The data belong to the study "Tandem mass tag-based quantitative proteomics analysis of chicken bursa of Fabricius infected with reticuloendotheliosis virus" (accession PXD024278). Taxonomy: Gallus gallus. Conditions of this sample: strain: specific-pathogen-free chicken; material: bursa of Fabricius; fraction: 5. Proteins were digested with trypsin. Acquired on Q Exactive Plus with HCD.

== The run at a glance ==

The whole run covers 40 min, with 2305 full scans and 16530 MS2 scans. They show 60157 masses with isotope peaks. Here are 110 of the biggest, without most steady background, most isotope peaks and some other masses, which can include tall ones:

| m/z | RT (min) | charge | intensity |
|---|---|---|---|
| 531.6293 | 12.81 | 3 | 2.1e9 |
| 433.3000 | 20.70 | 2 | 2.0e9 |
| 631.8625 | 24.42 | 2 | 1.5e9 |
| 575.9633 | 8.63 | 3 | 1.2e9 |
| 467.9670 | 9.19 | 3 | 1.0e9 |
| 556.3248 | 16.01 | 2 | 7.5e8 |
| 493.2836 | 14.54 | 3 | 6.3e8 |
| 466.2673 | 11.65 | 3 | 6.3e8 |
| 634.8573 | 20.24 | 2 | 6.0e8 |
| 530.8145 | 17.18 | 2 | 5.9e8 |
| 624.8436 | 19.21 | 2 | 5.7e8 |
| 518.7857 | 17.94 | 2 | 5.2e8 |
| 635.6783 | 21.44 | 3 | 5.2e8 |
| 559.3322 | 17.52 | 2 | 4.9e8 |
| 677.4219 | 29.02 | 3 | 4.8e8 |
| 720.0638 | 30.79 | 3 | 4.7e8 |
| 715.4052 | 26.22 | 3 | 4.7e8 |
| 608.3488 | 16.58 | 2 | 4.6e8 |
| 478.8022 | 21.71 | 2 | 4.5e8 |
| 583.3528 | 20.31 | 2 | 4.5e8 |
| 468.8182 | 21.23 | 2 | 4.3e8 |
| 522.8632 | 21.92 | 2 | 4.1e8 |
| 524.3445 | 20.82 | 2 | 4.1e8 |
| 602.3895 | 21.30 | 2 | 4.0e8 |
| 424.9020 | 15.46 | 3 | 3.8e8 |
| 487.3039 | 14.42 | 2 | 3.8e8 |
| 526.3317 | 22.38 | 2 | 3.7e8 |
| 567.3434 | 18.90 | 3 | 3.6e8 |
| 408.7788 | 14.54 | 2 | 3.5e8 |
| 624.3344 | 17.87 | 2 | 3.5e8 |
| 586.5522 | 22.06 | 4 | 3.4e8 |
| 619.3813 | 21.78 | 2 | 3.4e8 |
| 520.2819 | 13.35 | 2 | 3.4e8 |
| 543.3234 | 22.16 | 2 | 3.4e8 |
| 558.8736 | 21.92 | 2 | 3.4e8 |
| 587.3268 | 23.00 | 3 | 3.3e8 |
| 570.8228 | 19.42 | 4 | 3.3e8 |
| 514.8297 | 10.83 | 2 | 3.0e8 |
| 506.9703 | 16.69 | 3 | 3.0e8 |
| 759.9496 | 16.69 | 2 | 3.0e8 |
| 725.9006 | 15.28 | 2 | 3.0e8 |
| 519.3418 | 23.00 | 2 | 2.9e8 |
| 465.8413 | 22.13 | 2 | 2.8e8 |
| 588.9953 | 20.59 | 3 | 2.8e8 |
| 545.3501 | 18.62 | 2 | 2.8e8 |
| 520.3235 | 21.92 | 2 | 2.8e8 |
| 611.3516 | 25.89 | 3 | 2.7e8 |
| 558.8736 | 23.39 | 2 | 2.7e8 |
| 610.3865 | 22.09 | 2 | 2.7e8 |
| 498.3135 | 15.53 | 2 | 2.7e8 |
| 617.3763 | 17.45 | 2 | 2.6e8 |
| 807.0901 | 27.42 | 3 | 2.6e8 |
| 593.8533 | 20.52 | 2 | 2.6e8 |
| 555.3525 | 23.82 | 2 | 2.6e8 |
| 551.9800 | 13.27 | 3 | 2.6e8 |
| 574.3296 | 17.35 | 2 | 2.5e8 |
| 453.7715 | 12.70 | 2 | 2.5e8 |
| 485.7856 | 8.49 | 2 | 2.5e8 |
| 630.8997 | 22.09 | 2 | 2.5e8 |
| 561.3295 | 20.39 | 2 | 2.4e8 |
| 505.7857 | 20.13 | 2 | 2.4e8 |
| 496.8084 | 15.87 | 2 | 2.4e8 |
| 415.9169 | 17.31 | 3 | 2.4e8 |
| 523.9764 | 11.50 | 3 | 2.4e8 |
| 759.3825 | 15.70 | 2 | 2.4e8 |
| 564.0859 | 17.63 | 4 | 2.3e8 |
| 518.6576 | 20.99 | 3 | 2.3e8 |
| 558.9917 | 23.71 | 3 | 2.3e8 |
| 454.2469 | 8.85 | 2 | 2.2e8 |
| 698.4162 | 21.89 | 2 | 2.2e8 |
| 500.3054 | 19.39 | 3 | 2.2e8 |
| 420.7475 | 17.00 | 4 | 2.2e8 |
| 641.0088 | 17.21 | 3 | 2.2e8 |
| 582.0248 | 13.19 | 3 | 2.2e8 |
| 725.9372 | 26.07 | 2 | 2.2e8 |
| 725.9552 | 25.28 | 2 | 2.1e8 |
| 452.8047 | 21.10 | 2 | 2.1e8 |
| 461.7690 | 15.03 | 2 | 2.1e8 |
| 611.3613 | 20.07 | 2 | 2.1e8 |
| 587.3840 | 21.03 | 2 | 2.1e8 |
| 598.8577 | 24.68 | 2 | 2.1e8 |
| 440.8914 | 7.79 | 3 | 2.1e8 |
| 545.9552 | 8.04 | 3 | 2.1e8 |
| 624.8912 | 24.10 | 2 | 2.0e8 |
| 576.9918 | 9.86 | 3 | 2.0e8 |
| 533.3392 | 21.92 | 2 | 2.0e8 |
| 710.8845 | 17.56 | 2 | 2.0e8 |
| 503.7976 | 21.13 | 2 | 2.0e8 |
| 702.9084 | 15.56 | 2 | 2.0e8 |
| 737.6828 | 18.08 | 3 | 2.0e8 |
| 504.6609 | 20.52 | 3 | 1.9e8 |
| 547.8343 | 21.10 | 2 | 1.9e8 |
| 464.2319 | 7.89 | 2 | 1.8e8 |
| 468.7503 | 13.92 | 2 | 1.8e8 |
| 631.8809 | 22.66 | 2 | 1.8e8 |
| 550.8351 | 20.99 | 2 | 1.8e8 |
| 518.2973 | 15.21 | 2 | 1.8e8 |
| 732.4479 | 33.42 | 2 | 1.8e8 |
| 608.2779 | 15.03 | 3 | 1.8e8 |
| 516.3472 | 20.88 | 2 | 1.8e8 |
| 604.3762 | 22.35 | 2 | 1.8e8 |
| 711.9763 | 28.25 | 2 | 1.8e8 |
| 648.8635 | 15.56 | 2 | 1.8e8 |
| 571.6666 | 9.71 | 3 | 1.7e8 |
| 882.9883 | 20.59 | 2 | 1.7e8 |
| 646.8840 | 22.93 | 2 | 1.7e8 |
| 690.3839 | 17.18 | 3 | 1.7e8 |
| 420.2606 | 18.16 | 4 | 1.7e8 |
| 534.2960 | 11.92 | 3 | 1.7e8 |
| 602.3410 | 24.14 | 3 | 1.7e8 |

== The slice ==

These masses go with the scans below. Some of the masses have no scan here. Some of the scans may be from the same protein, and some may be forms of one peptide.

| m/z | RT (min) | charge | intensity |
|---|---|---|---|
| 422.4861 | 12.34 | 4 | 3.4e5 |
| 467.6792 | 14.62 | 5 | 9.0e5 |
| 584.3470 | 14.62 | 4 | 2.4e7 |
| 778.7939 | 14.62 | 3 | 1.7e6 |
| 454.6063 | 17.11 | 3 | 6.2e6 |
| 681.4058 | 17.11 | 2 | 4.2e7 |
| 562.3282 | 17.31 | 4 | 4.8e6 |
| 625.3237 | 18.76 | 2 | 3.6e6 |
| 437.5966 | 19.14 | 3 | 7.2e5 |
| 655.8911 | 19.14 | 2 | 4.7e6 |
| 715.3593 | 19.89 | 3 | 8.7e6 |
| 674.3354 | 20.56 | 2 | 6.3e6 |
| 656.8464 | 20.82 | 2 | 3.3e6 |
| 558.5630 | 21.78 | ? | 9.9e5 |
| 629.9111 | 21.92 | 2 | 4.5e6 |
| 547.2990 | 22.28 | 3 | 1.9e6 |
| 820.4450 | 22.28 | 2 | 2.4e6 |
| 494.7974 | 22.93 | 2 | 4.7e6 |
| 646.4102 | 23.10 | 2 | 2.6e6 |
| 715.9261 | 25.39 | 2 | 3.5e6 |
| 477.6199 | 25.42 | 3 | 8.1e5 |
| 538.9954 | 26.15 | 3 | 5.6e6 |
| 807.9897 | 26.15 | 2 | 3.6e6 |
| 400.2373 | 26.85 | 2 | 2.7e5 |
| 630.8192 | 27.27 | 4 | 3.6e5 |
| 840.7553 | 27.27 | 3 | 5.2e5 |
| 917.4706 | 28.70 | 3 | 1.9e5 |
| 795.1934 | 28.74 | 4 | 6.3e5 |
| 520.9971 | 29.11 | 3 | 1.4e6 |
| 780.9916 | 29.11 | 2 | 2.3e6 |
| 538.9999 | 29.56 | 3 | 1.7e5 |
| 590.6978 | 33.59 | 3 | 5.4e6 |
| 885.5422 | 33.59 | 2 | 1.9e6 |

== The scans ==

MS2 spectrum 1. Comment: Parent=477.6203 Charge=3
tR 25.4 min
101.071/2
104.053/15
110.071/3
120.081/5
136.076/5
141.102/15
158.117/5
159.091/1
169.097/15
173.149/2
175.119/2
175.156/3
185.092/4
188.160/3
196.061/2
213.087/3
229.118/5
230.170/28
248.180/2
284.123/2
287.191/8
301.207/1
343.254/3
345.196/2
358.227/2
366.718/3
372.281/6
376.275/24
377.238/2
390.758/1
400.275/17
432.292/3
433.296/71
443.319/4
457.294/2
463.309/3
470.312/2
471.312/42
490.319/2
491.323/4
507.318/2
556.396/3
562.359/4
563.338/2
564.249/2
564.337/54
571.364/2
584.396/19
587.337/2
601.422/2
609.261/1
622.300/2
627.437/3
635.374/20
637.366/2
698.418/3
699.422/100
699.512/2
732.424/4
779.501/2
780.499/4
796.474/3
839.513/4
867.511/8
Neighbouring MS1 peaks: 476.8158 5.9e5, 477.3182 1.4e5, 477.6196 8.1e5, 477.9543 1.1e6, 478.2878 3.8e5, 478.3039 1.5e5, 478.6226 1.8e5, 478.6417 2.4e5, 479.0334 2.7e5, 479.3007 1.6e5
Peak labels:
| m/z | ion |
|---|---|
| 104.053 | imm M |
| 141.102 | int. PA-CO |
| 169.097 | int. PA |
| 185.092 | int. DP-CO |
| 213.087 | int. DP |
| 229.118 | int. LD |
| 230.170 | whole tag |
| 284.123 | int. DPA |
| 287.191 | b1 |
| 366.718 | y5 2+ |
| 372.281 | a2 |
| 376.275 | y1 |
| 400.275 | b2 |
| 433.296 | y2 |
| 443.319 | a3 |
| 471.312 | b3 |
| 564.337 | y3 |
| 584.396 | b4 |
| 635.374 | y4 |
| 699.422 | b5 |
| 732.424 | y5 |
| 796.474 | b6 |
| 839.513 | a7 |
| 867.511 | b7 |
First choice: [+229.1629]-GIALDPAMGK[+229.1629], probability 99%

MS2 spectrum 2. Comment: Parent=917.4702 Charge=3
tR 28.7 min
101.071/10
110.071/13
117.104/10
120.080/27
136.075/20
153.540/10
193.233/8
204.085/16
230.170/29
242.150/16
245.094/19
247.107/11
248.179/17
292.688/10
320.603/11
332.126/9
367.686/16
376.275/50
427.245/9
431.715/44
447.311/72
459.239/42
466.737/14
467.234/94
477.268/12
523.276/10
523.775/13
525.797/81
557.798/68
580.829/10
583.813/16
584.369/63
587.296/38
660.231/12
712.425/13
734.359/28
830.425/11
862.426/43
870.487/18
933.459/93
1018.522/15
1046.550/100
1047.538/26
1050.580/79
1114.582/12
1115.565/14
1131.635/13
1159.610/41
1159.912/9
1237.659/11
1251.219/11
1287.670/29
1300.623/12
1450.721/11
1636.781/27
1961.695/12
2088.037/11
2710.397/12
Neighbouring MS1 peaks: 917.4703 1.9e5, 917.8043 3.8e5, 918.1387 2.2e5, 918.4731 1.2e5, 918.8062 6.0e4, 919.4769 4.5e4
Peak labels:
| m/z | ion |
|---|---|
| 101.071 | imm Q |
| 110.071 | imm H |
| 120.080 | imm F |
| 136.075 | imm Y |
| 230.170 | whole tag |
| 242.150 | int. LQ |
| 245.094 | int. PM[+15.9949] |
| 292.688 | y3 2+ |
| 332.126 | int. PM[+15.9949]S |
| 376.275 | y1 |
| 427.245 | y6-NH3 2+ |
| 447.311 | y2 |
| 459.239 | b2 |
| 525.797 | y8-CH4SO 2+ |
| 557.798 | y8 2+ |
| 584.369 | y3 |
| 587.296 | b3 |
| 712.425 | y4 |
| 734.359 | b4 |
| 862.426 | b5 |
| 870.487 | y6 |
| 933.459 | b6 |
| 1046.550 | b7 |
| 1050.580 | y8-CH4SO |
| 1114.582 | y8 |
| 1131.635 | a8 |
| 1159.610 | b8 |
| 1287.670 | b9 |
First choice: [+229.1629]-NN[+0.9840]QFQALLQYADPM[+15.9949]SAQHAK[+229.1629], probability 55%; else [+229.1629]-N[+0.9840]NQFQALLQYADPM[+15.9949]SAQHAK[+229.1629], probability 40%

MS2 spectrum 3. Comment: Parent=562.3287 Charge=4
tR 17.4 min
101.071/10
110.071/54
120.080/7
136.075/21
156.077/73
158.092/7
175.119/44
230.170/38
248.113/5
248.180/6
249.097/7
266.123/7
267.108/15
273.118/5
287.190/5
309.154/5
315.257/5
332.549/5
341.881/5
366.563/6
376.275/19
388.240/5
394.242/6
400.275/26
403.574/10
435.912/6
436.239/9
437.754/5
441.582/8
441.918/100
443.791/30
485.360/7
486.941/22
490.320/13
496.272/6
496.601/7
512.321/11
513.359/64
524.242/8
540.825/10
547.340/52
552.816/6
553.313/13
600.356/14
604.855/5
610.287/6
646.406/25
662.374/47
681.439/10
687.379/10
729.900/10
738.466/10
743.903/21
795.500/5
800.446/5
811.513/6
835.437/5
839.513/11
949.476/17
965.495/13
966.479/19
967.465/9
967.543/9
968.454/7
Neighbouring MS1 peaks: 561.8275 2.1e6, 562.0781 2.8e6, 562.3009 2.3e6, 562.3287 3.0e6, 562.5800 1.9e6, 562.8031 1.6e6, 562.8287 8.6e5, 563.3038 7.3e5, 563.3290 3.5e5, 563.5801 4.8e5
Peak labels:
| m/z | ion |
|---|---|
| 101.071 | imm Q |
| 110.071 | imm H |
| 136.075 | imm Y |
| 230.170 | whole tag |
| 341.881 | b5 3+ |
| 376.275 | y1 |
| 403.574 | b7 3+ |
| 441.918 | b8 3+ |
| 443.791 | b4 2+ |
| 490.320 | y2 |
| 496.272 | b9 3+ |
| 512.321 | b5 2+ |
| 540.825 | b6 2+ |
| 547.340 | y3 |
| 604.855 | b7 2+ |
| 646.406 | y4 |
| 662.374 | b8 2+ |
| 743.903 | b9 2+ |
| 800.446 | b10 2+ |
First choice: [+229.1629]-ALK[+229.1629]DHGQDYLVGNK[+229.1629] with an M+1 precursor, probability 99%

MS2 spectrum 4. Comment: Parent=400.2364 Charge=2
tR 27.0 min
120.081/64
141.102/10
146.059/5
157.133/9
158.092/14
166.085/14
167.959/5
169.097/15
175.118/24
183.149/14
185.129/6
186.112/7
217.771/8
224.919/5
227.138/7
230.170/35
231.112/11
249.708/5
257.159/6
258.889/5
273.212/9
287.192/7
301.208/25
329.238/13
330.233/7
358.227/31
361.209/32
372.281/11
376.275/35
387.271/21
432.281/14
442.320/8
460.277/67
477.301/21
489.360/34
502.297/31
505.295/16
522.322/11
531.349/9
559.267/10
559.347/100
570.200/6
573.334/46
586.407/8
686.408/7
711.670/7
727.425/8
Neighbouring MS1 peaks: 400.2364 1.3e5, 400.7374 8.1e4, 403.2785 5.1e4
Peak labels:
| m/z | ion |
|---|---|
| 158.092 | y1-NH3 |
| 175.118 | y1 |
| 227.138 | b2 |
| 257.159 | y2-NH3 |
| 387.271 | y3 |
| 502.297 | y4 |
| 573.334 | y5 |
First choice: [+42.0106]-ALADIVR, probability 99%

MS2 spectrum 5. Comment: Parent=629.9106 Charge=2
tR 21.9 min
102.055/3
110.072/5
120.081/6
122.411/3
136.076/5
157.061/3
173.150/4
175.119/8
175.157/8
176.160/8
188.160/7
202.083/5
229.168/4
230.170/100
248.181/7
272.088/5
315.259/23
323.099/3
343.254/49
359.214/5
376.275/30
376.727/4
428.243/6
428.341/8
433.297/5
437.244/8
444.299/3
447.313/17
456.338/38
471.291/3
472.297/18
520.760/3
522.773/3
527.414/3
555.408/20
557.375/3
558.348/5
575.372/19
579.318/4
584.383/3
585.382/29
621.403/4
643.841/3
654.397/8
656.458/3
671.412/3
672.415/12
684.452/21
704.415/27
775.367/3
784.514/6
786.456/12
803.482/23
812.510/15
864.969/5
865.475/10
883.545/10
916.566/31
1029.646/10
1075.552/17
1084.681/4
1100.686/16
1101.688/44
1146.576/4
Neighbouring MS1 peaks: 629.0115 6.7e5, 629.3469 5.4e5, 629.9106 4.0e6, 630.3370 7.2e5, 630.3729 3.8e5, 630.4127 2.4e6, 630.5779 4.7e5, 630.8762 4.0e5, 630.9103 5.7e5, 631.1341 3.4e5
Peak labels:
| m/z | ion |
|---|---|
| 102.055 | imm E |
| 230.170 | whole tag |
| 315.259 | a1 |
| 343.254 | b1 |
| 376.275 | y1 |
| 428.341 | a2 |
| 447.313 | y2 |
| 456.338 | b2 |
| 527.414 | a3 |
| 555.408 | b3 |
| 558.348 | y3-NH3 |
| 575.372 | y3 |
| 621.403 | precursor-NH3 2+ |
| 656.458 | a4 |
| 684.452 | b4 |
| 704.415 | y4 |
| 784.514 | a5 |
| 786.456 | y5-NH3 |
| 803.482 | y5 |
| 812.510 | b5 |
| 883.545 | b6 |
| 916.566 | y6 |
First choice: [+229.1629]-LLVEQAK[+229.1629], probability 99%

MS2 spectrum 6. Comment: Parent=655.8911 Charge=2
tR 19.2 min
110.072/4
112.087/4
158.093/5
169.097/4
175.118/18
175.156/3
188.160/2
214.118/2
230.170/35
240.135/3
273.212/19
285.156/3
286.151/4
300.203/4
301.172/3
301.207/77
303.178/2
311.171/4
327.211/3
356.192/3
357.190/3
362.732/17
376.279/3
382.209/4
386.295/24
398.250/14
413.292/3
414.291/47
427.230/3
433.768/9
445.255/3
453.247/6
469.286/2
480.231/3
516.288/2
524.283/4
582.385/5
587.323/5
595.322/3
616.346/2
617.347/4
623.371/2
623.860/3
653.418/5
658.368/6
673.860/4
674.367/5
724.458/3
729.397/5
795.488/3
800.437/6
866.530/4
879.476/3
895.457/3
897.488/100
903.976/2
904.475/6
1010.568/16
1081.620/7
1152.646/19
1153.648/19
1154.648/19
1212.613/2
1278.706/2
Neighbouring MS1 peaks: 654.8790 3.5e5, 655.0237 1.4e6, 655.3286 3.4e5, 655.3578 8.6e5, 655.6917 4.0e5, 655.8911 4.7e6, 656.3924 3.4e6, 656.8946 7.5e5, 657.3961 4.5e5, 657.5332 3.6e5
Peak labels:
| m/z | ion |
|---|---|
| 112.087 | imm R-NH3 |
| 158.093 | y1-NH3 |
| 169.097 | int. PA |
| 175.118 | y1 |
| 214.118 | int. AAA |
| 230.170 | whole tag |
| 240.135 | int. PAA |
| 273.212 | a1 |
| 285.156 | int. AAAA |
| 286.151 | y3-NH3 |
| 301.207 | b1 |
| 303.178 | y3 |
| 311.171 | int. PAAA |
| 357.190 | y4-NH3 |
| 382.209 | int. PAAAA |
| 386.295 | a2 |
| 414.291 | b2 |
| 445.255 | y5 |
| 453.247 | int. PAAAAA |
| 516.288 | y6 |
| 582.385 | b4 |
| 587.323 | y7 |
| 653.418 | b5 |
| 658.368 | y8 |
| 724.458 | b6 |
| 729.397 | y9 |
| 795.488 | b7 |
| 800.437 | y10 |
| 866.530 | b8 |
| 897.488 | y11 |
| 1010.568 | y12 |
First choice: [+229.1629]-AIPAAAAAAAAGR, probability 99%

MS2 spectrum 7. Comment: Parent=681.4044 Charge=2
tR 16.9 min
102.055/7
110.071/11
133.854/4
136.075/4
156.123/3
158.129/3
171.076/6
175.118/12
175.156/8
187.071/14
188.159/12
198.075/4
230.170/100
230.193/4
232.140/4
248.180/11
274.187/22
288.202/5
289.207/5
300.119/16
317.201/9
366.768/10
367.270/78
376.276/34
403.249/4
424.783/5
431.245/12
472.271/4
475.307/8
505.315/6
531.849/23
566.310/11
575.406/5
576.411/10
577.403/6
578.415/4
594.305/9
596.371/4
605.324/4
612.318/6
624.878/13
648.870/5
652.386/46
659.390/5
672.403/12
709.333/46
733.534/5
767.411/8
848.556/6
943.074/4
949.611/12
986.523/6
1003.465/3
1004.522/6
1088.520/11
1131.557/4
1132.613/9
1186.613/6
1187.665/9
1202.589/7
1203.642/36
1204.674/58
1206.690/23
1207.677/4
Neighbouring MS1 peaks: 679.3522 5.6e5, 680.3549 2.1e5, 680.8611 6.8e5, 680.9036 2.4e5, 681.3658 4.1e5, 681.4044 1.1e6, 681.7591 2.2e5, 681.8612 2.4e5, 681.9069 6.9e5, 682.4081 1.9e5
Peak labels:
| m/z | ion |
|---|---|
| 102.055 | imm E |
| 171.076 | b2 |
| 230.170 | whole tag |
| 300.119 | b3 |
| 376.276 | y1 |
| 475.307 | y4 2+ |
| 531.849 | y5 2+ |
| 596.371 | y6 2+ |
| 624.878 | y7 2+ |
| 672.403 | precursor-H2O 2+ |
| 733.534 | y2 |
| 848.556 | y3 |
| 949.611 | y4 |
First choice: [+42.0106]-AGELTDK[+229.1629]K[+229.1629], probability 99%

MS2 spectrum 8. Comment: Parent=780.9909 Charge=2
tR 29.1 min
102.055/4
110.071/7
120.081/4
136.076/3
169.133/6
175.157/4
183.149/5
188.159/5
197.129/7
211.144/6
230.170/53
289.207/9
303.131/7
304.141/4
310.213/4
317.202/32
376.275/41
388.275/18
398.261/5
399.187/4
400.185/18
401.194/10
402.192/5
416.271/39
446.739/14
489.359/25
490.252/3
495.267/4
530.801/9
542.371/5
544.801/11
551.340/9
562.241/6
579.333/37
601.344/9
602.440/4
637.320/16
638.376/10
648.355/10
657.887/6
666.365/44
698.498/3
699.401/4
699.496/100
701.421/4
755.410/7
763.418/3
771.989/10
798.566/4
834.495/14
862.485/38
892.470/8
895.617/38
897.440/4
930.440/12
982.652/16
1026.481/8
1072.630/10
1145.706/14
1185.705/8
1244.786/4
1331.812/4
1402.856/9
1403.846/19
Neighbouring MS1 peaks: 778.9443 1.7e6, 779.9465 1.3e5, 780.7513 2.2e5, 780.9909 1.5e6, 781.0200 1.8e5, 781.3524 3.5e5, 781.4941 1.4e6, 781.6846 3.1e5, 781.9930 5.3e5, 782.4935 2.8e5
Peak labels:
| m/z | ion |
|---|---|
| 136.076 | imm Y |
| 169.133 | int. PV-CO |
| 183.149 | int. PI-CO |
| 197.129 | int. PV |
| 211.144 | int. PI |
| 230.170 | whole tag |
| 289.207 | a1 |
| 310.213 | int. VPI |
| 317.202 | b1 |
| 376.275 | y1 |
| 388.275 | a2 |
| 398.261 | b2-H2O |
| 416.271 | b2 |
| 489.359 | y2 |
| 551.340 | a3 |
| 579.333 | b3 |
| 602.440 | y3 |
| 648.355 | b4-H2O |
| 666.365 | b4 |
| 699.496 | y4 |
| 763.418 | b5 |
| 771.989 | precursor-H2O 2+ |
| 798.566 | y5 |
| 834.495 | a6 |
| 862.485 | b6 |
| 895.617 | y6 |
| 982.652 | y7 |
| 1072.630 | b8 |
| 1145.706 | y8 |
| 1185.705 | b9 |
| 1244.786 | y9 |
First choice: [+229.1629]-SVYSPVPILK[+229.1629], probability 99%

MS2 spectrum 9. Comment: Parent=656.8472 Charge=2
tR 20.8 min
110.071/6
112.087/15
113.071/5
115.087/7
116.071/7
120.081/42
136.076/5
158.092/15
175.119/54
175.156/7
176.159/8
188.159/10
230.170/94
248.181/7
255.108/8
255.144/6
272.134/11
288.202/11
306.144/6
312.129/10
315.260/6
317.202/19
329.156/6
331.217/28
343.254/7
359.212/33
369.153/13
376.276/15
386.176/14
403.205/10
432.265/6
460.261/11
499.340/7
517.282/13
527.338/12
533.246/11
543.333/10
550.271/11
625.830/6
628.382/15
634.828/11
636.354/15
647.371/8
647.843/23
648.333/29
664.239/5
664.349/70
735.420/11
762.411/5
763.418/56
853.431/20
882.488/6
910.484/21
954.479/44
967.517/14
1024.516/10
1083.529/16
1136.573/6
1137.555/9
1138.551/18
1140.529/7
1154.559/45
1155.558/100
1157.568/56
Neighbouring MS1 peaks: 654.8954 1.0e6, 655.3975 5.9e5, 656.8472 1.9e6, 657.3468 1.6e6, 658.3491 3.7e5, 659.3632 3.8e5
Peak labels:
| m/z | ion |
|---|---|
| 112.087 | imm R-NH3 |
| 120.081 | imm F |
| 158.092 | y1-NH3 |
| 175.119 | y1 |
| 230.170 | whole tag |
| 272.134 | y2-NH3 |
| 306.144 | int. TGF |
| 329.156 | y3-NH3 |
| 331.217 | a1 |
| 359.212 | b1 |
| 386.176 | y4-NH3 |
| 403.205 | y4 |
| 432.265 | a2 |
| 460.261 | b2 |
| 517.282 | b3 |
| 533.246 | y5-NH3 |
| 550.271 | y5 |
| 636.354 | a4 |
| 647.843 | precursor-H2O 2+ |
| 648.333 | precursor-NH3 2+ |
| 664.349 | b4 |
| 735.420 | a5 |
| 763.418 | b5 |
| 853.431 | y8 |
| 882.488 | a6 |
| 910.484 | b6 |
| 954.479 | y9 |
| 967.517 | b7 |
First choice: [+229.1629]-ETGFVFGGNR, probability 99%

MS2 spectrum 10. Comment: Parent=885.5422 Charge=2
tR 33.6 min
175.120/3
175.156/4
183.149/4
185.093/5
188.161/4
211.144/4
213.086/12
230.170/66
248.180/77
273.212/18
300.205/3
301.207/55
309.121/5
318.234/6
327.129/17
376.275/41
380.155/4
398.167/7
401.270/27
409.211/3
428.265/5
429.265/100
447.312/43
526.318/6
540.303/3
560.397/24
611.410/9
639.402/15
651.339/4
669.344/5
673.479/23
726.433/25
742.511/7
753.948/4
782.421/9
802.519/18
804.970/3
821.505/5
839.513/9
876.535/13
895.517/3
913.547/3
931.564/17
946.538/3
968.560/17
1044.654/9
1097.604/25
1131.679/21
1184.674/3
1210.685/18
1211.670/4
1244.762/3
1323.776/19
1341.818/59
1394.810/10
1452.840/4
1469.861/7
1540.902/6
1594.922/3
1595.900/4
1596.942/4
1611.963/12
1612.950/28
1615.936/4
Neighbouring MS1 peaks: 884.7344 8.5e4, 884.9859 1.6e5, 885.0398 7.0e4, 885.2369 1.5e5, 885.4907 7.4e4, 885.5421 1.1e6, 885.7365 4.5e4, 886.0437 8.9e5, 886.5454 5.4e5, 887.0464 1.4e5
Peak labels:
| m/z | ion |
|---|---|
| 183.149 | int. PL-CO |
| 211.144 | int. PL |
| 230.170 | whole tag |
| 273.212 | a1 |
| 301.207 | b1 |
| 376.275 | y1 |
| 401.270 | a2 |
| 429.265 | b2 |
| 447.312 | y2 |
| 526.318 | b3 |
| 540.303 | int. PLSLE |
| 560.397 | y3 |
| 611.410 | a4 |
| 639.402 | b4 |
| 669.344 | int. PLSLEE |
| 673.479 | y4 |
| 726.433 | b5 |
| 802.519 | y5 |
| 821.505 | b6-H2O |
| 839.513 | b6 |
| 876.535 | precursor-H2O 2+ |
| 913.547 | y6-H2O |
| 931.564 | y6 |
| 968.560 | b7 |
| 1044.654 | y7 |
| 1097.604 | b8 |
| 1131.679 | y8 |
| 1210.685 | b9 |
| 1244.762 | y9 |
| 1323.776 | b10 |
| 1341.818 | y10 |
| 1394.810 | b11 |
| 1452.840 | y11-NH3 |
First choice: [+229.1629]-AQPLSLEELLAK[+229.1629], probability 99%

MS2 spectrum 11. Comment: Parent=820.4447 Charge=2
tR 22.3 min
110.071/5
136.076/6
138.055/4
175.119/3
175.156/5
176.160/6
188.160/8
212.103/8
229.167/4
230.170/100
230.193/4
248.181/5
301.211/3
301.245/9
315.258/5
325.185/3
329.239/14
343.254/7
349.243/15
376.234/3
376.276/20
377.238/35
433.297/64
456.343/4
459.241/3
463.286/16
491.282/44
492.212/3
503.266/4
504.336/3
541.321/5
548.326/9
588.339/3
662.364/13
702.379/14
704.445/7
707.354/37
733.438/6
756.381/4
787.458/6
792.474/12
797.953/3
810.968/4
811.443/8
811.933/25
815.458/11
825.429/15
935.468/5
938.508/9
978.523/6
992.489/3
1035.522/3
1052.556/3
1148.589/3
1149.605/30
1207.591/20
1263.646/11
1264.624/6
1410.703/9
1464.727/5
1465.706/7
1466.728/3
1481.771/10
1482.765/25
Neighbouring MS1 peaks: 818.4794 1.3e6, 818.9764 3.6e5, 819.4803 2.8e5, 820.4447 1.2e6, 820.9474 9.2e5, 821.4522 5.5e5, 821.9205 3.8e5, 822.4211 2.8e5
Peak labels:
| m/z | ion |
|---|---|
| 136.076 | imm Y |
| 212.103 | int. NP |
| 230.170 | whole tag |
| 325.185 | int. PNL |
| 349.243 | a1 |
| 376.276 | y1 |
| 377.238 | b1 |
| 433.297 | y2 |
| 463.286 | a2 |
| 491.282 | b2 |
| 548.326 | y3 |
| 588.339 | b3 |
| 662.364 | y4 |
| 702.379 | b4 |
| 811.443 | precursor-H2O 2+ |
| 811.933 | precursor-NH3 2+ |
| 815.458 | b5 |
| 825.429 | y5 |
| 938.508 | y6 |
| 978.523 | b6 |
| 1035.522 | y7-NH3 |
| 1052.556 | y7 |
| 1149.605 | y8 |
| 1207.591 | b8 |
| 1263.646 | y9 |
| 1264.624 | b9 |
First choice: [+229.1629]-FNPNLYNDGK[+229.1629], probability 99%

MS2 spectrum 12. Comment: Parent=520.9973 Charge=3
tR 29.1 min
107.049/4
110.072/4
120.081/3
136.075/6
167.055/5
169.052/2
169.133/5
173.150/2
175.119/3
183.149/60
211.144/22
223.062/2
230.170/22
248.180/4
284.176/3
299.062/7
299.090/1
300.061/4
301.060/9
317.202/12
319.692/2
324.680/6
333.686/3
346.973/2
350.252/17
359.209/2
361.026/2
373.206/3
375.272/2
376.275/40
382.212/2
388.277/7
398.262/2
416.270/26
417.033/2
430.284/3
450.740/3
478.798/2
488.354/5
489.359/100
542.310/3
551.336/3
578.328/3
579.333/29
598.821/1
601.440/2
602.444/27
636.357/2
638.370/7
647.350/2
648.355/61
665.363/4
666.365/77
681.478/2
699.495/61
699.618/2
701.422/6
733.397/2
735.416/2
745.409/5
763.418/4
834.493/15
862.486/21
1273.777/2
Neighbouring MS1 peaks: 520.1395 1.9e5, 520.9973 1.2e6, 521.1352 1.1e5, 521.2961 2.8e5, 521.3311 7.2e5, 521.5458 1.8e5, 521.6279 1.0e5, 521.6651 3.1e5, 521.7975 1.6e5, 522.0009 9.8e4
The same neutral mass as scan 8, at another charge and at about the same time. Shared peaks include that scan's b3, b4, b5, b6, y1, y2, y3 and y4.
Peak labels:
| m/z | ion |
|---|---|
| 136.075 | imm Y |
| 183.149 | int. PI-CO |
| 211.144 | int. PI |
| 230.170 | whole tag |
| 317.202 | b1 |
| 350.252 | y4 2+ |
| 376.275 | y1 |
| 388.277 | a2 |
| 398.262 | b2-H2O |
| 416.270 | b2 |
| 489.359 | y2 |
| 551.336 | a3 |
| 579.333 | b3 |
| 602.444 | y3 |
| 638.370 | a4 |
| 648.355 | b4-H2O |
| 666.365 | b4 |
| 699.495 | y4 |
| 745.409 | b5-H2O |
| 763.418 | b5 |
| 834.493 | a6 |
| 862.486 | b6 |
First choice: [+229.1629]-SVYSPVPILK[+229.1629], probability 99%

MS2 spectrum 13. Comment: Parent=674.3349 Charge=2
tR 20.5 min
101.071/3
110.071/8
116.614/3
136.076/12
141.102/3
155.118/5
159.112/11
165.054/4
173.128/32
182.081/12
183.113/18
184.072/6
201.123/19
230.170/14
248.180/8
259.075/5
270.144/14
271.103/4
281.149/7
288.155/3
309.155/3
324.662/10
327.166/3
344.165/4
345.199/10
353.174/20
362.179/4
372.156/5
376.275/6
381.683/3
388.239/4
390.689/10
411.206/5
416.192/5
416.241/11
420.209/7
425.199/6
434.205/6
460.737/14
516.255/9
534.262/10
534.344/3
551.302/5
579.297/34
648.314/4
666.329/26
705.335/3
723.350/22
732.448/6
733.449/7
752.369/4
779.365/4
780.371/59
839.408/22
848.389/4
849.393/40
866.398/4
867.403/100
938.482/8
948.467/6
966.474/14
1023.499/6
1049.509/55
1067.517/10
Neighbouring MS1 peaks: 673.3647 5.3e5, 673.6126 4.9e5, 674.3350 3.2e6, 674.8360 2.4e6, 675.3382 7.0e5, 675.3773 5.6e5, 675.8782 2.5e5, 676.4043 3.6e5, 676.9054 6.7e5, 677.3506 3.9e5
Peak labels:
| m/z | ion |
|---|---|
| 136.076 | imm Y |
| 173.128 | int. VT-CO |
| 182.081 | y1 |
| 183.113 | int. VT-H2O |
| 201.123 | int. VT |
| 230.170 | whole tag |
| 270.144 | int. SVT-H2O |
| 281.149 | y2 |
| 288.155 | int. SVT |
| 345.199 | b1 |
| 388.239 | a2 |
| 551.302 | a3 |
| 579.297 | b3 |
| 648.314 | b4-H2O |
| 666.329 | b4 |
| 705.335 | b5-H2O |
| 723.350 | b5 |
| 780.371 | b6 |
| 839.408 | a7 |
| 849.393 | b7-H2O |
| 867.403 | b7 |
| 938.482 | a8 |
| 948.467 | b8-H2O |
| 966.474 | b8 |
| 1049.509 | b9-H2O |
| 1067.517 | b9 |
First choice: [+229.1629]-DAYSGGSVTVY, probability 99%

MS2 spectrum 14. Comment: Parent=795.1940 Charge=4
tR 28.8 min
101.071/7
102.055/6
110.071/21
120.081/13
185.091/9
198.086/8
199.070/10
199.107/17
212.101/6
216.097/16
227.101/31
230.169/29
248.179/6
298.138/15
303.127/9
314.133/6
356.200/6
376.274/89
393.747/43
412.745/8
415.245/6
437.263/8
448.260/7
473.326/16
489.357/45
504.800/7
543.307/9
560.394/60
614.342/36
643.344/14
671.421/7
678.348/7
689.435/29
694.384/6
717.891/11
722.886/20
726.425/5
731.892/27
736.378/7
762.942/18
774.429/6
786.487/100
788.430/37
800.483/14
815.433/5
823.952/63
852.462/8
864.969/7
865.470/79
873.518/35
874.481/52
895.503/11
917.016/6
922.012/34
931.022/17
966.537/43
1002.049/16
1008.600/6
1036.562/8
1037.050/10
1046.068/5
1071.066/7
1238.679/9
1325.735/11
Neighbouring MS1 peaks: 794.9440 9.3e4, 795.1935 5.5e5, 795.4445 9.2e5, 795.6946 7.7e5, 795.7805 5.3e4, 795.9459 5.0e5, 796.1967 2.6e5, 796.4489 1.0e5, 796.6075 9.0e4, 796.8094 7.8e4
Peak labels:
| m/z | ion |
|---|---|
| 101.071 | imm Q |
| 102.055 | imm E |
| 110.071 | imm H |
| 185.091 | int. SP |
| 198.086 | int. SQ-H2O |
| 199.107 | int. PE-CO |
| 216.097 | int. SQ |
| 227.101 | int. PE |
| 230.169 | whole tag |
| 298.138 | int. PEA |
| 303.127 | int. SSQ |
| 314.133 | int. SPE |
| 376.274 | y1 |
| 393.747 | y5 2+ |
| 415.245 | b2 |
| 437.263 | y6 2+ |
| 489.357 | y2 |
| 543.307 | b3 |
| 560.394 | y3 |
| 614.342 | b4 |
| 671.421 | y4-H2O |
| 689.435 | y4 |
| 722.886 | b12-H2O 2+ |
| 731.892 | b12 2+ |
| 786.487 | y5 |
| 788.430 | b13 2+ |
| 815.433 | b14-NH3 2+ |
| 823.952 | b14 2+ |
| 865.470 | b15-H2O 2+ |
| 873.518 | y6 |
| 874.481 | b15 2+ |
| 922.012 | b16-H2O 2+ |
| 931.022 | b16 2+ |
| 966.537 | b17 2+ |
| 1002.049 | b18 2+ |
| 1008.600 | b8 |
| 1036.562 | b19-H2O 2+ |
| 1037.050 | b19-NH3 2+ |
| 1238.679 | b10 |
First choice: [+229.1629]-NAQAPLALTESHLATLAASSQSPEAIK[+229.1629], probability 99%

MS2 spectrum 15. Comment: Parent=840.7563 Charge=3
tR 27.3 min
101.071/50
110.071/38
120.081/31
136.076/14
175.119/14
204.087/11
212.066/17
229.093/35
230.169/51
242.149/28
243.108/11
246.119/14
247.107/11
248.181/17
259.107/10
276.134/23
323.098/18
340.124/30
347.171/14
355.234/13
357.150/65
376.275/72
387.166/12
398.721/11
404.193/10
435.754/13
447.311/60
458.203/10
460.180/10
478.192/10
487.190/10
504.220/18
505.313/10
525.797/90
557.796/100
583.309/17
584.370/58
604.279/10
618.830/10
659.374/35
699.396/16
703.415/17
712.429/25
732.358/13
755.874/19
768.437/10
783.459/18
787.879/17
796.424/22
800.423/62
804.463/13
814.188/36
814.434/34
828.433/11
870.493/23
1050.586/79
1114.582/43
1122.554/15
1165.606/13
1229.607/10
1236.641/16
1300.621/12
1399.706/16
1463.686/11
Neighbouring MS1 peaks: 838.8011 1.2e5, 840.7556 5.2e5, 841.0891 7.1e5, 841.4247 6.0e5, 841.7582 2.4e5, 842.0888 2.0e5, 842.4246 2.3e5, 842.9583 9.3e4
Peak labels:
| m/z | ion |
|---|---|
| 101.071 | imm Q |
| 110.071 | imm H |
| 120.081 | imm F |
| 136.076 | imm Y |
| 212.066 | b2-NH3 |
| 229.093 | b2 |
| 230.169 | whole tag |
| 242.149 | int. LQ |
| 243.108 | int. NQ |
| 276.134 | int. QF |
| 340.124 | b3-NH3 |
| 347.171 | int. FQA |
| 355.234 | int. LLQ |
| 357.150 | b3 |
| 376.275 | y1 |
| 404.193 | int. QFQ |
| 435.754 | y6 2+ |
| 447.311 | y2 |
| 478.192 | int. QYAD |
| 487.190 | b4-NH3 |
| 504.220 | b4 |
| 525.797 | y8-CH4SO 2+ |
| 557.796 | y8 2+ |
| 584.370 | y3 |
| 712.429 | y4 |
| 732.358 | y11 2+ |
| 783.459 | y5 |
| 787.879 | y12-NH3 2+ |
| 870.493 | y6 |
| 1050.586 | y8-CH4SO |
| 1114.582 | y8 |
| 1165.606 | y9-CH4SO |
| 1229.607 | y9 |
| 1236.641 | y10-CH4SO |
| 1399.706 | y11-CH4SO |
First choice: NNQFQALLQYADPM[+15.9949]SAQHAK[+229.1629], probability 85%; else NNQFQALLQYADP[+15.9949]MSAQHAK[+229.1629], probability 15%

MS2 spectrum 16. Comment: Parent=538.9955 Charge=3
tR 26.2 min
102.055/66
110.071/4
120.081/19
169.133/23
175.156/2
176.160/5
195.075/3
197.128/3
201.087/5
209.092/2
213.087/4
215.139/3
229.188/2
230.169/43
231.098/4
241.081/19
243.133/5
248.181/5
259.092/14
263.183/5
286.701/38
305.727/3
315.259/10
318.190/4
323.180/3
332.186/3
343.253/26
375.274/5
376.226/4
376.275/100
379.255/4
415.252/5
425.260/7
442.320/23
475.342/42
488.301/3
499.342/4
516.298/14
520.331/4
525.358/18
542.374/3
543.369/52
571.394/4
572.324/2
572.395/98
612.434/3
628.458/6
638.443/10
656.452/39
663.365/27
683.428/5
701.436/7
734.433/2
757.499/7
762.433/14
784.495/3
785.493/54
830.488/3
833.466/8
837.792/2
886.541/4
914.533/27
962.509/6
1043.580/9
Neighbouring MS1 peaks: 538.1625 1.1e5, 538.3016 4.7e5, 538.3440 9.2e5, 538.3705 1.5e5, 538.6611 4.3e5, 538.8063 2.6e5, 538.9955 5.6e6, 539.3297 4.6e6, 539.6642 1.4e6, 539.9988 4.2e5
Peak labels:
| m/z | ion |
|---|---|
| 102.055 | imm E |
| 169.133 | int. PV-CO |
| 197.128 | int. PV |
| 215.139 | int. TL |
| 230.169 | whole tag |
| 231.098 | int. EE-CO |
| 241.081 | int. EE-H2O |
| 243.133 | int. LE |
| 259.092 | int. EE |
| 286.701 | y3 2+ |
| 315.259 | a1 |
| 343.253 | b1 |
| 376.275 | y1 |
| 442.320 | b2 |
| 475.342 | y2 |
| 525.358 | b3-H2O |
| 543.369 | b3 |
| 572.395 | y3 |
| 628.458 | a4 |
| 638.443 | b4-H2O |
| 656.452 | b4 |
| 683.428 | y4-H2O |
| 701.436 | y4 |
| 757.499 | a5 |
| 785.493 | b5 |
| 886.541 | a6 |
| 914.533 | b6 |
| 1043.580 | b7 |
First choice: [+229.1629]-IVTLEEEPVK[+229.1629], probability 99%

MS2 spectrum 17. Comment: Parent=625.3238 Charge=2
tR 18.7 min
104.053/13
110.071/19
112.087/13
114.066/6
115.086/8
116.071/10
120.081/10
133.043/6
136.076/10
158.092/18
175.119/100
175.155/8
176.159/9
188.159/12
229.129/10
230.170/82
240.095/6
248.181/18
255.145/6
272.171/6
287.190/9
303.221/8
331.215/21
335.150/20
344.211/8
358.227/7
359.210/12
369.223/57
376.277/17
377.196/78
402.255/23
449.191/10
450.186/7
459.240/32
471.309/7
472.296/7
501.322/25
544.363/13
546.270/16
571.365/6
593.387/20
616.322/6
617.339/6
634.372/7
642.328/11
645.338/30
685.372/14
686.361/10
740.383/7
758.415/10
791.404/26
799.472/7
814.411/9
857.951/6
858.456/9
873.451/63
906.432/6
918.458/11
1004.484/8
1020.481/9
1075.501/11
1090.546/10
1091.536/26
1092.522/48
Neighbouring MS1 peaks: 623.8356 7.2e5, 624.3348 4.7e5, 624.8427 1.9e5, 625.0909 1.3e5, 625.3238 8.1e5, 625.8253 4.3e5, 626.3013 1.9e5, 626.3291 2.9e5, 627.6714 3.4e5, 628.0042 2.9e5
Peak labels:
| m/z | ion |
|---|---|
| 104.053 | imm M |
| 112.087 | imm R-NH3 |
| 158.092 | y1-NH3 |
| 175.119 | y1 |
| 229.129 | y2-NH3 |
| 230.170 | whole tag |
| 344.211 | b1 |
| 377.196 | y3 |
| 459.240 | b2 |
| 546.270 | b3 |
| 616.322 | precursor-H2O 2+ |
| 617.339 | a4 |
| 645.338 | b4 |
| 686.361 | y6-H2O |
| 758.415 | b5 |
| 791.404 | y7 |
| 873.451 | b6 |
| 906.432 | y8 |
| 1004.484 | b7 |
First choice: [+229.1629]-NDSVLDMAR, probability 99%

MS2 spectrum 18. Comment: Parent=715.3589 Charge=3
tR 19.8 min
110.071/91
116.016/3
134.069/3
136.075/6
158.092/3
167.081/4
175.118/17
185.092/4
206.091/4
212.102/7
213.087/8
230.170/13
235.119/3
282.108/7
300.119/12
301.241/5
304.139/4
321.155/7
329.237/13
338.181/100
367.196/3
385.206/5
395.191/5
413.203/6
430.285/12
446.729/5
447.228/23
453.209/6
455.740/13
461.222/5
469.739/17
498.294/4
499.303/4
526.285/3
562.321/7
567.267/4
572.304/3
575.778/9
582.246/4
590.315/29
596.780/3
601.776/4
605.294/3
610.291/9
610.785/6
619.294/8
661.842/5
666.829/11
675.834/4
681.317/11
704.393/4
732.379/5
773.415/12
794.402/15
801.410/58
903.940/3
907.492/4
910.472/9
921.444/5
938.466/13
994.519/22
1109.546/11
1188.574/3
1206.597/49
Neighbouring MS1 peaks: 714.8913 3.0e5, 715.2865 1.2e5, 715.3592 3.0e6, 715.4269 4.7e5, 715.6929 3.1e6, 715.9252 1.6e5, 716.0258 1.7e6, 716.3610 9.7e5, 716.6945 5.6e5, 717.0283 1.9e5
Peak labels:
| m/z | ion |
|---|---|
| 110.071 | imm H |
| 136.075 | imm Y |
| 158.092 | y1-NH3 |
| 175.118 | y1 |
| 185.092 | int. PD-CO |
| 212.102 | int. PN |
| 213.087 | int. PD |
| 230.170 | whole tag |
| 235.119 | int. HP |
| 282.108 | int. PDS-H2O |
| 300.119 | int. PDS |
| 301.241 | a1 |
| 321.155 | y2-NH3 |
| 329.237 | b1 |
| 338.181 | y2 |
| 413.203 | int. PDSI |
| 430.285 | b2 |
| 453.209 | y3 |
| 461.222 | b6-NH3 2+ |
| 469.739 | b6 2+ |
| 526.285 | int. PDSIL |
| 562.321 | a3 |
| 567.267 | b8-NH3 2+ |
| 572.304 | b3-H2O |
| 575.778 | b8 2+ |
| 582.246 | y4 |
| 590.315 | b3 |
| 610.291 | b9-H2O 2+ |
| 610.785 | b9-NH3 2+ |
| 619.294 | b9 2+ |
| 666.829 | b10-H2O 2+ |
| 675.834 | b10 2+ |
| 681.317 | y5 |
| 732.379 | b11 2+ |
| 773.415 | a5 |
| 794.402 | y6 |
| 801.410 | b5 |
| 903.940 | b14 2+ |
| 907.492 | y7 |
| 910.472 | a6 |
| 921.444 | b6-NH3 |
| 938.466 | b6 |
| 994.519 | y8 |
| 1109.546 | y9 |
| 1206.597 | y10 |
First choice: [+229.1629]-VTC[+57.0215]PNHPDSILVEDYR, probability 99%

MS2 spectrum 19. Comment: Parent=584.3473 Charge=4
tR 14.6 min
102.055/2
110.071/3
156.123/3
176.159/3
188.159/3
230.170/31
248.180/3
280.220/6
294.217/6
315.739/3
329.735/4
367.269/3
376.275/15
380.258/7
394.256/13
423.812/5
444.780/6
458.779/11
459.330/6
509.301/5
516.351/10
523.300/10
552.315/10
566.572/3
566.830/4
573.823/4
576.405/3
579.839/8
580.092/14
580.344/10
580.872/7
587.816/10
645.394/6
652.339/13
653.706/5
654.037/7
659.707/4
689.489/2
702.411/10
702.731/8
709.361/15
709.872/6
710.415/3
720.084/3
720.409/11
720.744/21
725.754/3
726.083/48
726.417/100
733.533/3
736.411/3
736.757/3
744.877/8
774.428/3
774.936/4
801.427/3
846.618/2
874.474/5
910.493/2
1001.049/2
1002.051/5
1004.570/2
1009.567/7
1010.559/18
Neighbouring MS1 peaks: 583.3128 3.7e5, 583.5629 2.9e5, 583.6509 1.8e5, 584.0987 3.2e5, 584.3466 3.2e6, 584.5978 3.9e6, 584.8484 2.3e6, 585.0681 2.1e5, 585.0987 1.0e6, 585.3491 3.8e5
Peak labels:
| m/z | ion |
|---|---|
| 102.055 | imm E |
| 230.170 | whole tag |
| 294.217 | b1 2+ |
| 329.735 | b2 2+ |
| 367.269 | y2 2+ |
| 376.275 | y1 |
| 394.256 | b3 2+ |
| 423.812 | y3 2+ |
| 458.779 | b4 2+ |
| 459.330 | y4 2+ |
| 516.351 | y5 2+ |
| 523.300 | b5 2+ |
| 579.839 | precursor-H2O 4+ |
| 580.092 | precursor-NH3 4+ |
| 580.344 | precursor-NH3 4+ isotope |
| 580.872 | y6 2+ |
| 587.816 | b6 2+ |
| 645.394 | y7 2+ |
| 652.339 | b7 2+ |
| 653.706 | b11 3+ |
| 654.037 | b11 3+ isotope |
| 709.361 | b8 2+ |
| 733.533 | y2 |
| 744.877 | b9 2+ |
| 774.428 | y9 2+ |
| 774.936 | y9 2+ isotope |
| 801.427 | b10 2+ |
| 846.618 | y3 |
| 874.474 | y11 2+ |
First choice: [+229.1629]-K[+229.1629]AEEEEENALK[+229.1629]K[+229.1629], probability 99%

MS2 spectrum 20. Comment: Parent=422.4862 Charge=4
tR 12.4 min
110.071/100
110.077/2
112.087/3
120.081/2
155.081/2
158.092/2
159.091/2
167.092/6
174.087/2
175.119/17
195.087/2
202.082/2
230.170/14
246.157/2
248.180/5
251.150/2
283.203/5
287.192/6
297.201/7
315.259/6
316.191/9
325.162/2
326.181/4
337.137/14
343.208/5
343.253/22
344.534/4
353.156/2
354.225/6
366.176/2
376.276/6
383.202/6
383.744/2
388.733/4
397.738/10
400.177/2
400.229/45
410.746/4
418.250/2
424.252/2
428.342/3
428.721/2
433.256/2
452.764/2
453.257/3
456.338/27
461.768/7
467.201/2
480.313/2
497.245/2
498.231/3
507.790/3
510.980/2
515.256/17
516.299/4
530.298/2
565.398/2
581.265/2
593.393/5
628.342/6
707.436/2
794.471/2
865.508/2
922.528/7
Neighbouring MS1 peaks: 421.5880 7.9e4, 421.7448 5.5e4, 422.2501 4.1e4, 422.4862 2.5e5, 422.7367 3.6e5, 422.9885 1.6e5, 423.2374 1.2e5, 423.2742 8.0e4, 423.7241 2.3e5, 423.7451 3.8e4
Peak labels:
| m/z | ion |
|---|---|
| 110.071 | imm H |
| 112.087 | imm R-NH3 |
| 155.081 | int. GP |
| 158.092 | y1-NH3 |
| 167.092 | int. GH-CO |
| 174.087 | int. NS-CO |
| 175.119 | y1 |
| 195.087 | int. GH |
| 202.082 | int. NS |
| 230.170 | whole tag |
| 246.157 | y2 |
| 251.150 | int. LH |
| 297.201 | b3 2+ |
| 315.259 | a1 |
| 326.181 | y3-NH3 |
| 343.208 | y3 |
| 343.253 | b1 |
| 353.156 | int. SAGH |
| 354.225 | b4 2+ |
| 366.176 | int. HLN[+0.9840] |
| 383.202 | y7 2+ |
| 388.733 | b5-H2O 2+ |
| 397.738 | b5 2+ |
| 400.229 | y4 |
| 424.252 | b6-H2O 2+ |
| 428.342 | a2 |
| 433.256 | b6 2+ |
| 452.764 | b7-H2O 2+ |
| 453.257 | b7-NH3 2+ |
| 456.338 | b2 |
| 461.768 | b7 2+ |
| 498.231 | y5-NH3 |
| 515.256 | y5 |
| 530.298 | b8 2+ |
| 565.398 | a3 |
| 593.393 | b3 |
| 628.342 | y6 |
| 707.436 | b4 |
| 794.471 | b5 |
| 865.508 | b6 |
| 922.528 | b7 |
First choice: [+229.1629]-LLHNSAGHLN[+0.9840]GPAR, probability 99%

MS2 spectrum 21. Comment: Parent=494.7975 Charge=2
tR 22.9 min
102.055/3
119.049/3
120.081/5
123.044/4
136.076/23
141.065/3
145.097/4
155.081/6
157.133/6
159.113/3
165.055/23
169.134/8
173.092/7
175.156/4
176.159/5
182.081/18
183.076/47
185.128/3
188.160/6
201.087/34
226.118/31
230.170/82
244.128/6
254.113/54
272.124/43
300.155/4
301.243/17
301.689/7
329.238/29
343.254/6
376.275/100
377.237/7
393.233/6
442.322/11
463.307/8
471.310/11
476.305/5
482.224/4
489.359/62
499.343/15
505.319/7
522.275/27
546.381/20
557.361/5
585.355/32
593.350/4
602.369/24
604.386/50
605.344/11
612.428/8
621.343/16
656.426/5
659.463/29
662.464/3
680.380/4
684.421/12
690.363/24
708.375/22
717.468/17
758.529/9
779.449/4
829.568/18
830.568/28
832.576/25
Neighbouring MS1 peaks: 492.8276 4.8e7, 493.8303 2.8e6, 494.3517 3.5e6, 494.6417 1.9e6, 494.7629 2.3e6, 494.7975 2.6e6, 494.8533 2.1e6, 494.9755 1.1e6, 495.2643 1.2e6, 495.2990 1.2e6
Peak labels:
| m/z | ion |
|---|---|
| 173.092 | a2 |
| 183.076 | b2-H2O |
| 201.087 | b2 |
| 230.170 | whole tag |
| 244.128 | a3 |
| 254.113 | b3-H2O |
| 272.124 | b3 |
| 300.155 | int. ALD |
| 376.275 | y1 |
| 482.224 | b5-H2O |
| 489.359 | y2 |
| 604.386 | y3 |
| 717.468 | y4 |
First choice: [+42.0106]-GTALDIK[+229.1629], probability 99%

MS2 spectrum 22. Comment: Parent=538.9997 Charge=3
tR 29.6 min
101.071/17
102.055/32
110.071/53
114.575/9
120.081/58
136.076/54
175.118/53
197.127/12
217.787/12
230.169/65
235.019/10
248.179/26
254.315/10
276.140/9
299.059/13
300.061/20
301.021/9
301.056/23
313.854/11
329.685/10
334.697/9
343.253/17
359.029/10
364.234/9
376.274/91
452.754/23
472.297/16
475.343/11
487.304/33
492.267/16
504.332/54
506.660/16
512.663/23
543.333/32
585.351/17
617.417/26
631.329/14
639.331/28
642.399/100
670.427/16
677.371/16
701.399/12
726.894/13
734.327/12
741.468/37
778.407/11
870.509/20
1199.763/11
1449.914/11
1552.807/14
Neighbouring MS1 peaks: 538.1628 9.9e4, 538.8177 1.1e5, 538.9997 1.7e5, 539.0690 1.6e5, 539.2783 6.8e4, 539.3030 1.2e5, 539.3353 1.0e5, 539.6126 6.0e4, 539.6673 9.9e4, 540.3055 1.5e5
Peak labels:
| m/z | ion |
|---|---|
| 101.071 | imm Q |
| 102.055 | imm E |
| 230.169 | whole tag |
| 343.253 | b1 |
| 376.274 | y1 |
| 472.297 | b2 |
| 504.332 | y2 |
| 543.333 | b3 |
| 617.417 | y3 |
| 642.399 | b4 |
| 741.468 | b5 |
| 870.509 | b6 |
First choice: [+229.1629]-LEAVVEQLQK[+229.1629], probability 99%

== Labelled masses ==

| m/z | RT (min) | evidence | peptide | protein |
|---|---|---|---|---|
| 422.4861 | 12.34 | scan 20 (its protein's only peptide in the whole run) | [+229.1629]-LLHNSAGHLN[+0.9840]GPAR | WDFY3 (rests on one peptide) |
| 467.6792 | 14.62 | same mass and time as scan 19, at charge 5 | [+229.1629]-K[+229.1629]AEEEEENALK[+229.1629]K[+229.1629] | RNA helicase (A0A8V0ZPM1) |
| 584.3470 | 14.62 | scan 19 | [+229.1629]-K[+229.1629]AEEEEENALK[+229.1629]K[+229.1629] | RNA helicase (A0A8V0ZPM1) |
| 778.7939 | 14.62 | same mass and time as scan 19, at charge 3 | [+229.1629]-K[+229.1629]AEEEEENALK[+229.1629]K[+229.1629] | RNA helicase (A0A8V0ZPM1) |
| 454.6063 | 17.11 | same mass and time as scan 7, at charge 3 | [+42.0106]-AGELTDK[+229.1629]K[+229.1629] | RNA helicase (A0A8V0ZPM1) |
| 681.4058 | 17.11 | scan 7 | [+42.0106]-AGELTDK[+229.1629]K[+229.1629] | RNA helicase (A0A8V0ZPM1) |
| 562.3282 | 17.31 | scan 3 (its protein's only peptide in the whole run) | [+229.1629]-ALK[+229.1629]DHGQDYLVGNK[+229.1629] with an M+1 precursor | Glutathione S-transferase (Q08393) (rests on one peptide) |
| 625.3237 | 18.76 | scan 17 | [+229.1629]-NDSVLDMAR | BIRC6 |
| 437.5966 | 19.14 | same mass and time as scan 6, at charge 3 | [+229.1629]-AIPAAAAAAAAGR | PTBP1 |
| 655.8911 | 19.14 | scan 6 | [+229.1629]-AIPAAAAAAAAGR | PTBP1 |
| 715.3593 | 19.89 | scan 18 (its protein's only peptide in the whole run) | [+229.1629]-VTC[+57.0215]PNHPDSILVEDYR | GTF2B (rests on one peptide) |
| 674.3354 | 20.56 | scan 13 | [+229.1629]-DAYSGGSVTVY | PSMB5 |
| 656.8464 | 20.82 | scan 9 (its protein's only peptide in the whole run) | [+229.1629]-ETGFVFGGNR | AGL (rests on one peptide) |
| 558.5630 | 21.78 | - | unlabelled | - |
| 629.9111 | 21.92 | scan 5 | [+229.1629]-LLVEQAK[+229.1629] | BIRC6 |
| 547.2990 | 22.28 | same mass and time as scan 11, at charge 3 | [+229.1629]-FNPNLYNDGK[+229.1629] | BIRC6 |
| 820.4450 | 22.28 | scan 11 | [+229.1629]-FNPNLYNDGK[+229.1629] | BIRC6 |
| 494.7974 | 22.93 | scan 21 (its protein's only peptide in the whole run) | [+42.0106]-GTALDIK[+229.1629] | DSCR3 (rests on one peptide) |
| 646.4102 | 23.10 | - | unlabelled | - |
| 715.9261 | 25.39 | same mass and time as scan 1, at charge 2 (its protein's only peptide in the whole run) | [+229.1629]-GIALDPAMGK[+229.1629] | LRP1 (rests on one peptide) |
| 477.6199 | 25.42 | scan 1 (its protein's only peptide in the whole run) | [+229.1629]-GIALDPAMGK[+229.1629] | LRP1 (rests on one peptide) |
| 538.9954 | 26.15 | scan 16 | [+229.1629]-IVTLEEEPVK[+229.1629] | BIRC6 |
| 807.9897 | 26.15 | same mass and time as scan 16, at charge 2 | [+229.1629]-IVTLEEEPVK[+229.1629] | BIRC6 |
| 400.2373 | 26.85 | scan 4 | [+42.0106]-ALADIVR | PSMB5 |
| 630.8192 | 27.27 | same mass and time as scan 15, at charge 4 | NNQFQALLQYADPM[+15.9949]SAQHAK[+229.1629] (site uncertain) | PTBP1 |
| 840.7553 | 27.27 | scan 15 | NNQFQALLQYADPM[+15.9949]SAQHAK[+229.1629] (site uncertain) | PTBP1 |
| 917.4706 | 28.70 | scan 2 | [+229.1629]-NN[+0.9840]QFQALLQYADPM[+15.9949]SAQHAK[+229.1629] (site uncertain) | PTBP1 |
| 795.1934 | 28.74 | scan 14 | [+229.1629]-NAQAPLALTESHLATLAASSQSPEAIK[+229.1629] | BIRC6 |
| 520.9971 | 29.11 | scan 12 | [+229.1629]-SVYSPVPILK[+229.1629] | ACAC |
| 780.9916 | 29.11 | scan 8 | [+229.1629]-SVYSPVPILK[+229.1629] | ACAC |
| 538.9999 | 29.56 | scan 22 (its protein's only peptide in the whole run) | [+229.1629]-LEAVVEQLQK[+229.1629] | AT-rich interactive domain-containing protein 3 (A0A8V0ZNW6) (rests on one peptide) |
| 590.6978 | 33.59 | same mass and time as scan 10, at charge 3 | [+229.1629]-AQPLSLEELLAK[+229.1629] | RNA helicase (A0A8V0ZPM1) |
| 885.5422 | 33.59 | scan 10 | [+229.1629]-AQPLSLEELLAK[+229.1629] | RNA helicase (A0A8V0ZPM1) |

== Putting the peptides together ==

- Scans 2, 6 and 15: 2 peptides of Polypyrimidine tract-binding protein 1 (PTBP1, A0A8V1ABY0). These scans cover residues 219-238 and 342-354 of its 560 residues.
- Scans 4 and 13: 2 peptides of Proteasome subunit beta type-5 (PSMB5, P34065). These scans cover residues 4-10 and 222-232 of its 256 residues.
- Scans 5, 11, 14, 16 and 17: 5 peptides of Dual E2 ubiquitin-conjugating enzyme/E3 ubiquitin-protein ligase BIRC6 (BIRC6, A0A8V0XP61). These scans cover residues 579-588, 2040-2046, 3367-3393, 4149-4157 and 4425-4434 of its 4626 residues.
- Scans 7, 10 and 19: 3 peptides of RNA helicase (LOC121108097, A0A8V0ZPM1). These scans cover residues 2-9, 121-132 and 135-146 of its 1193 residues.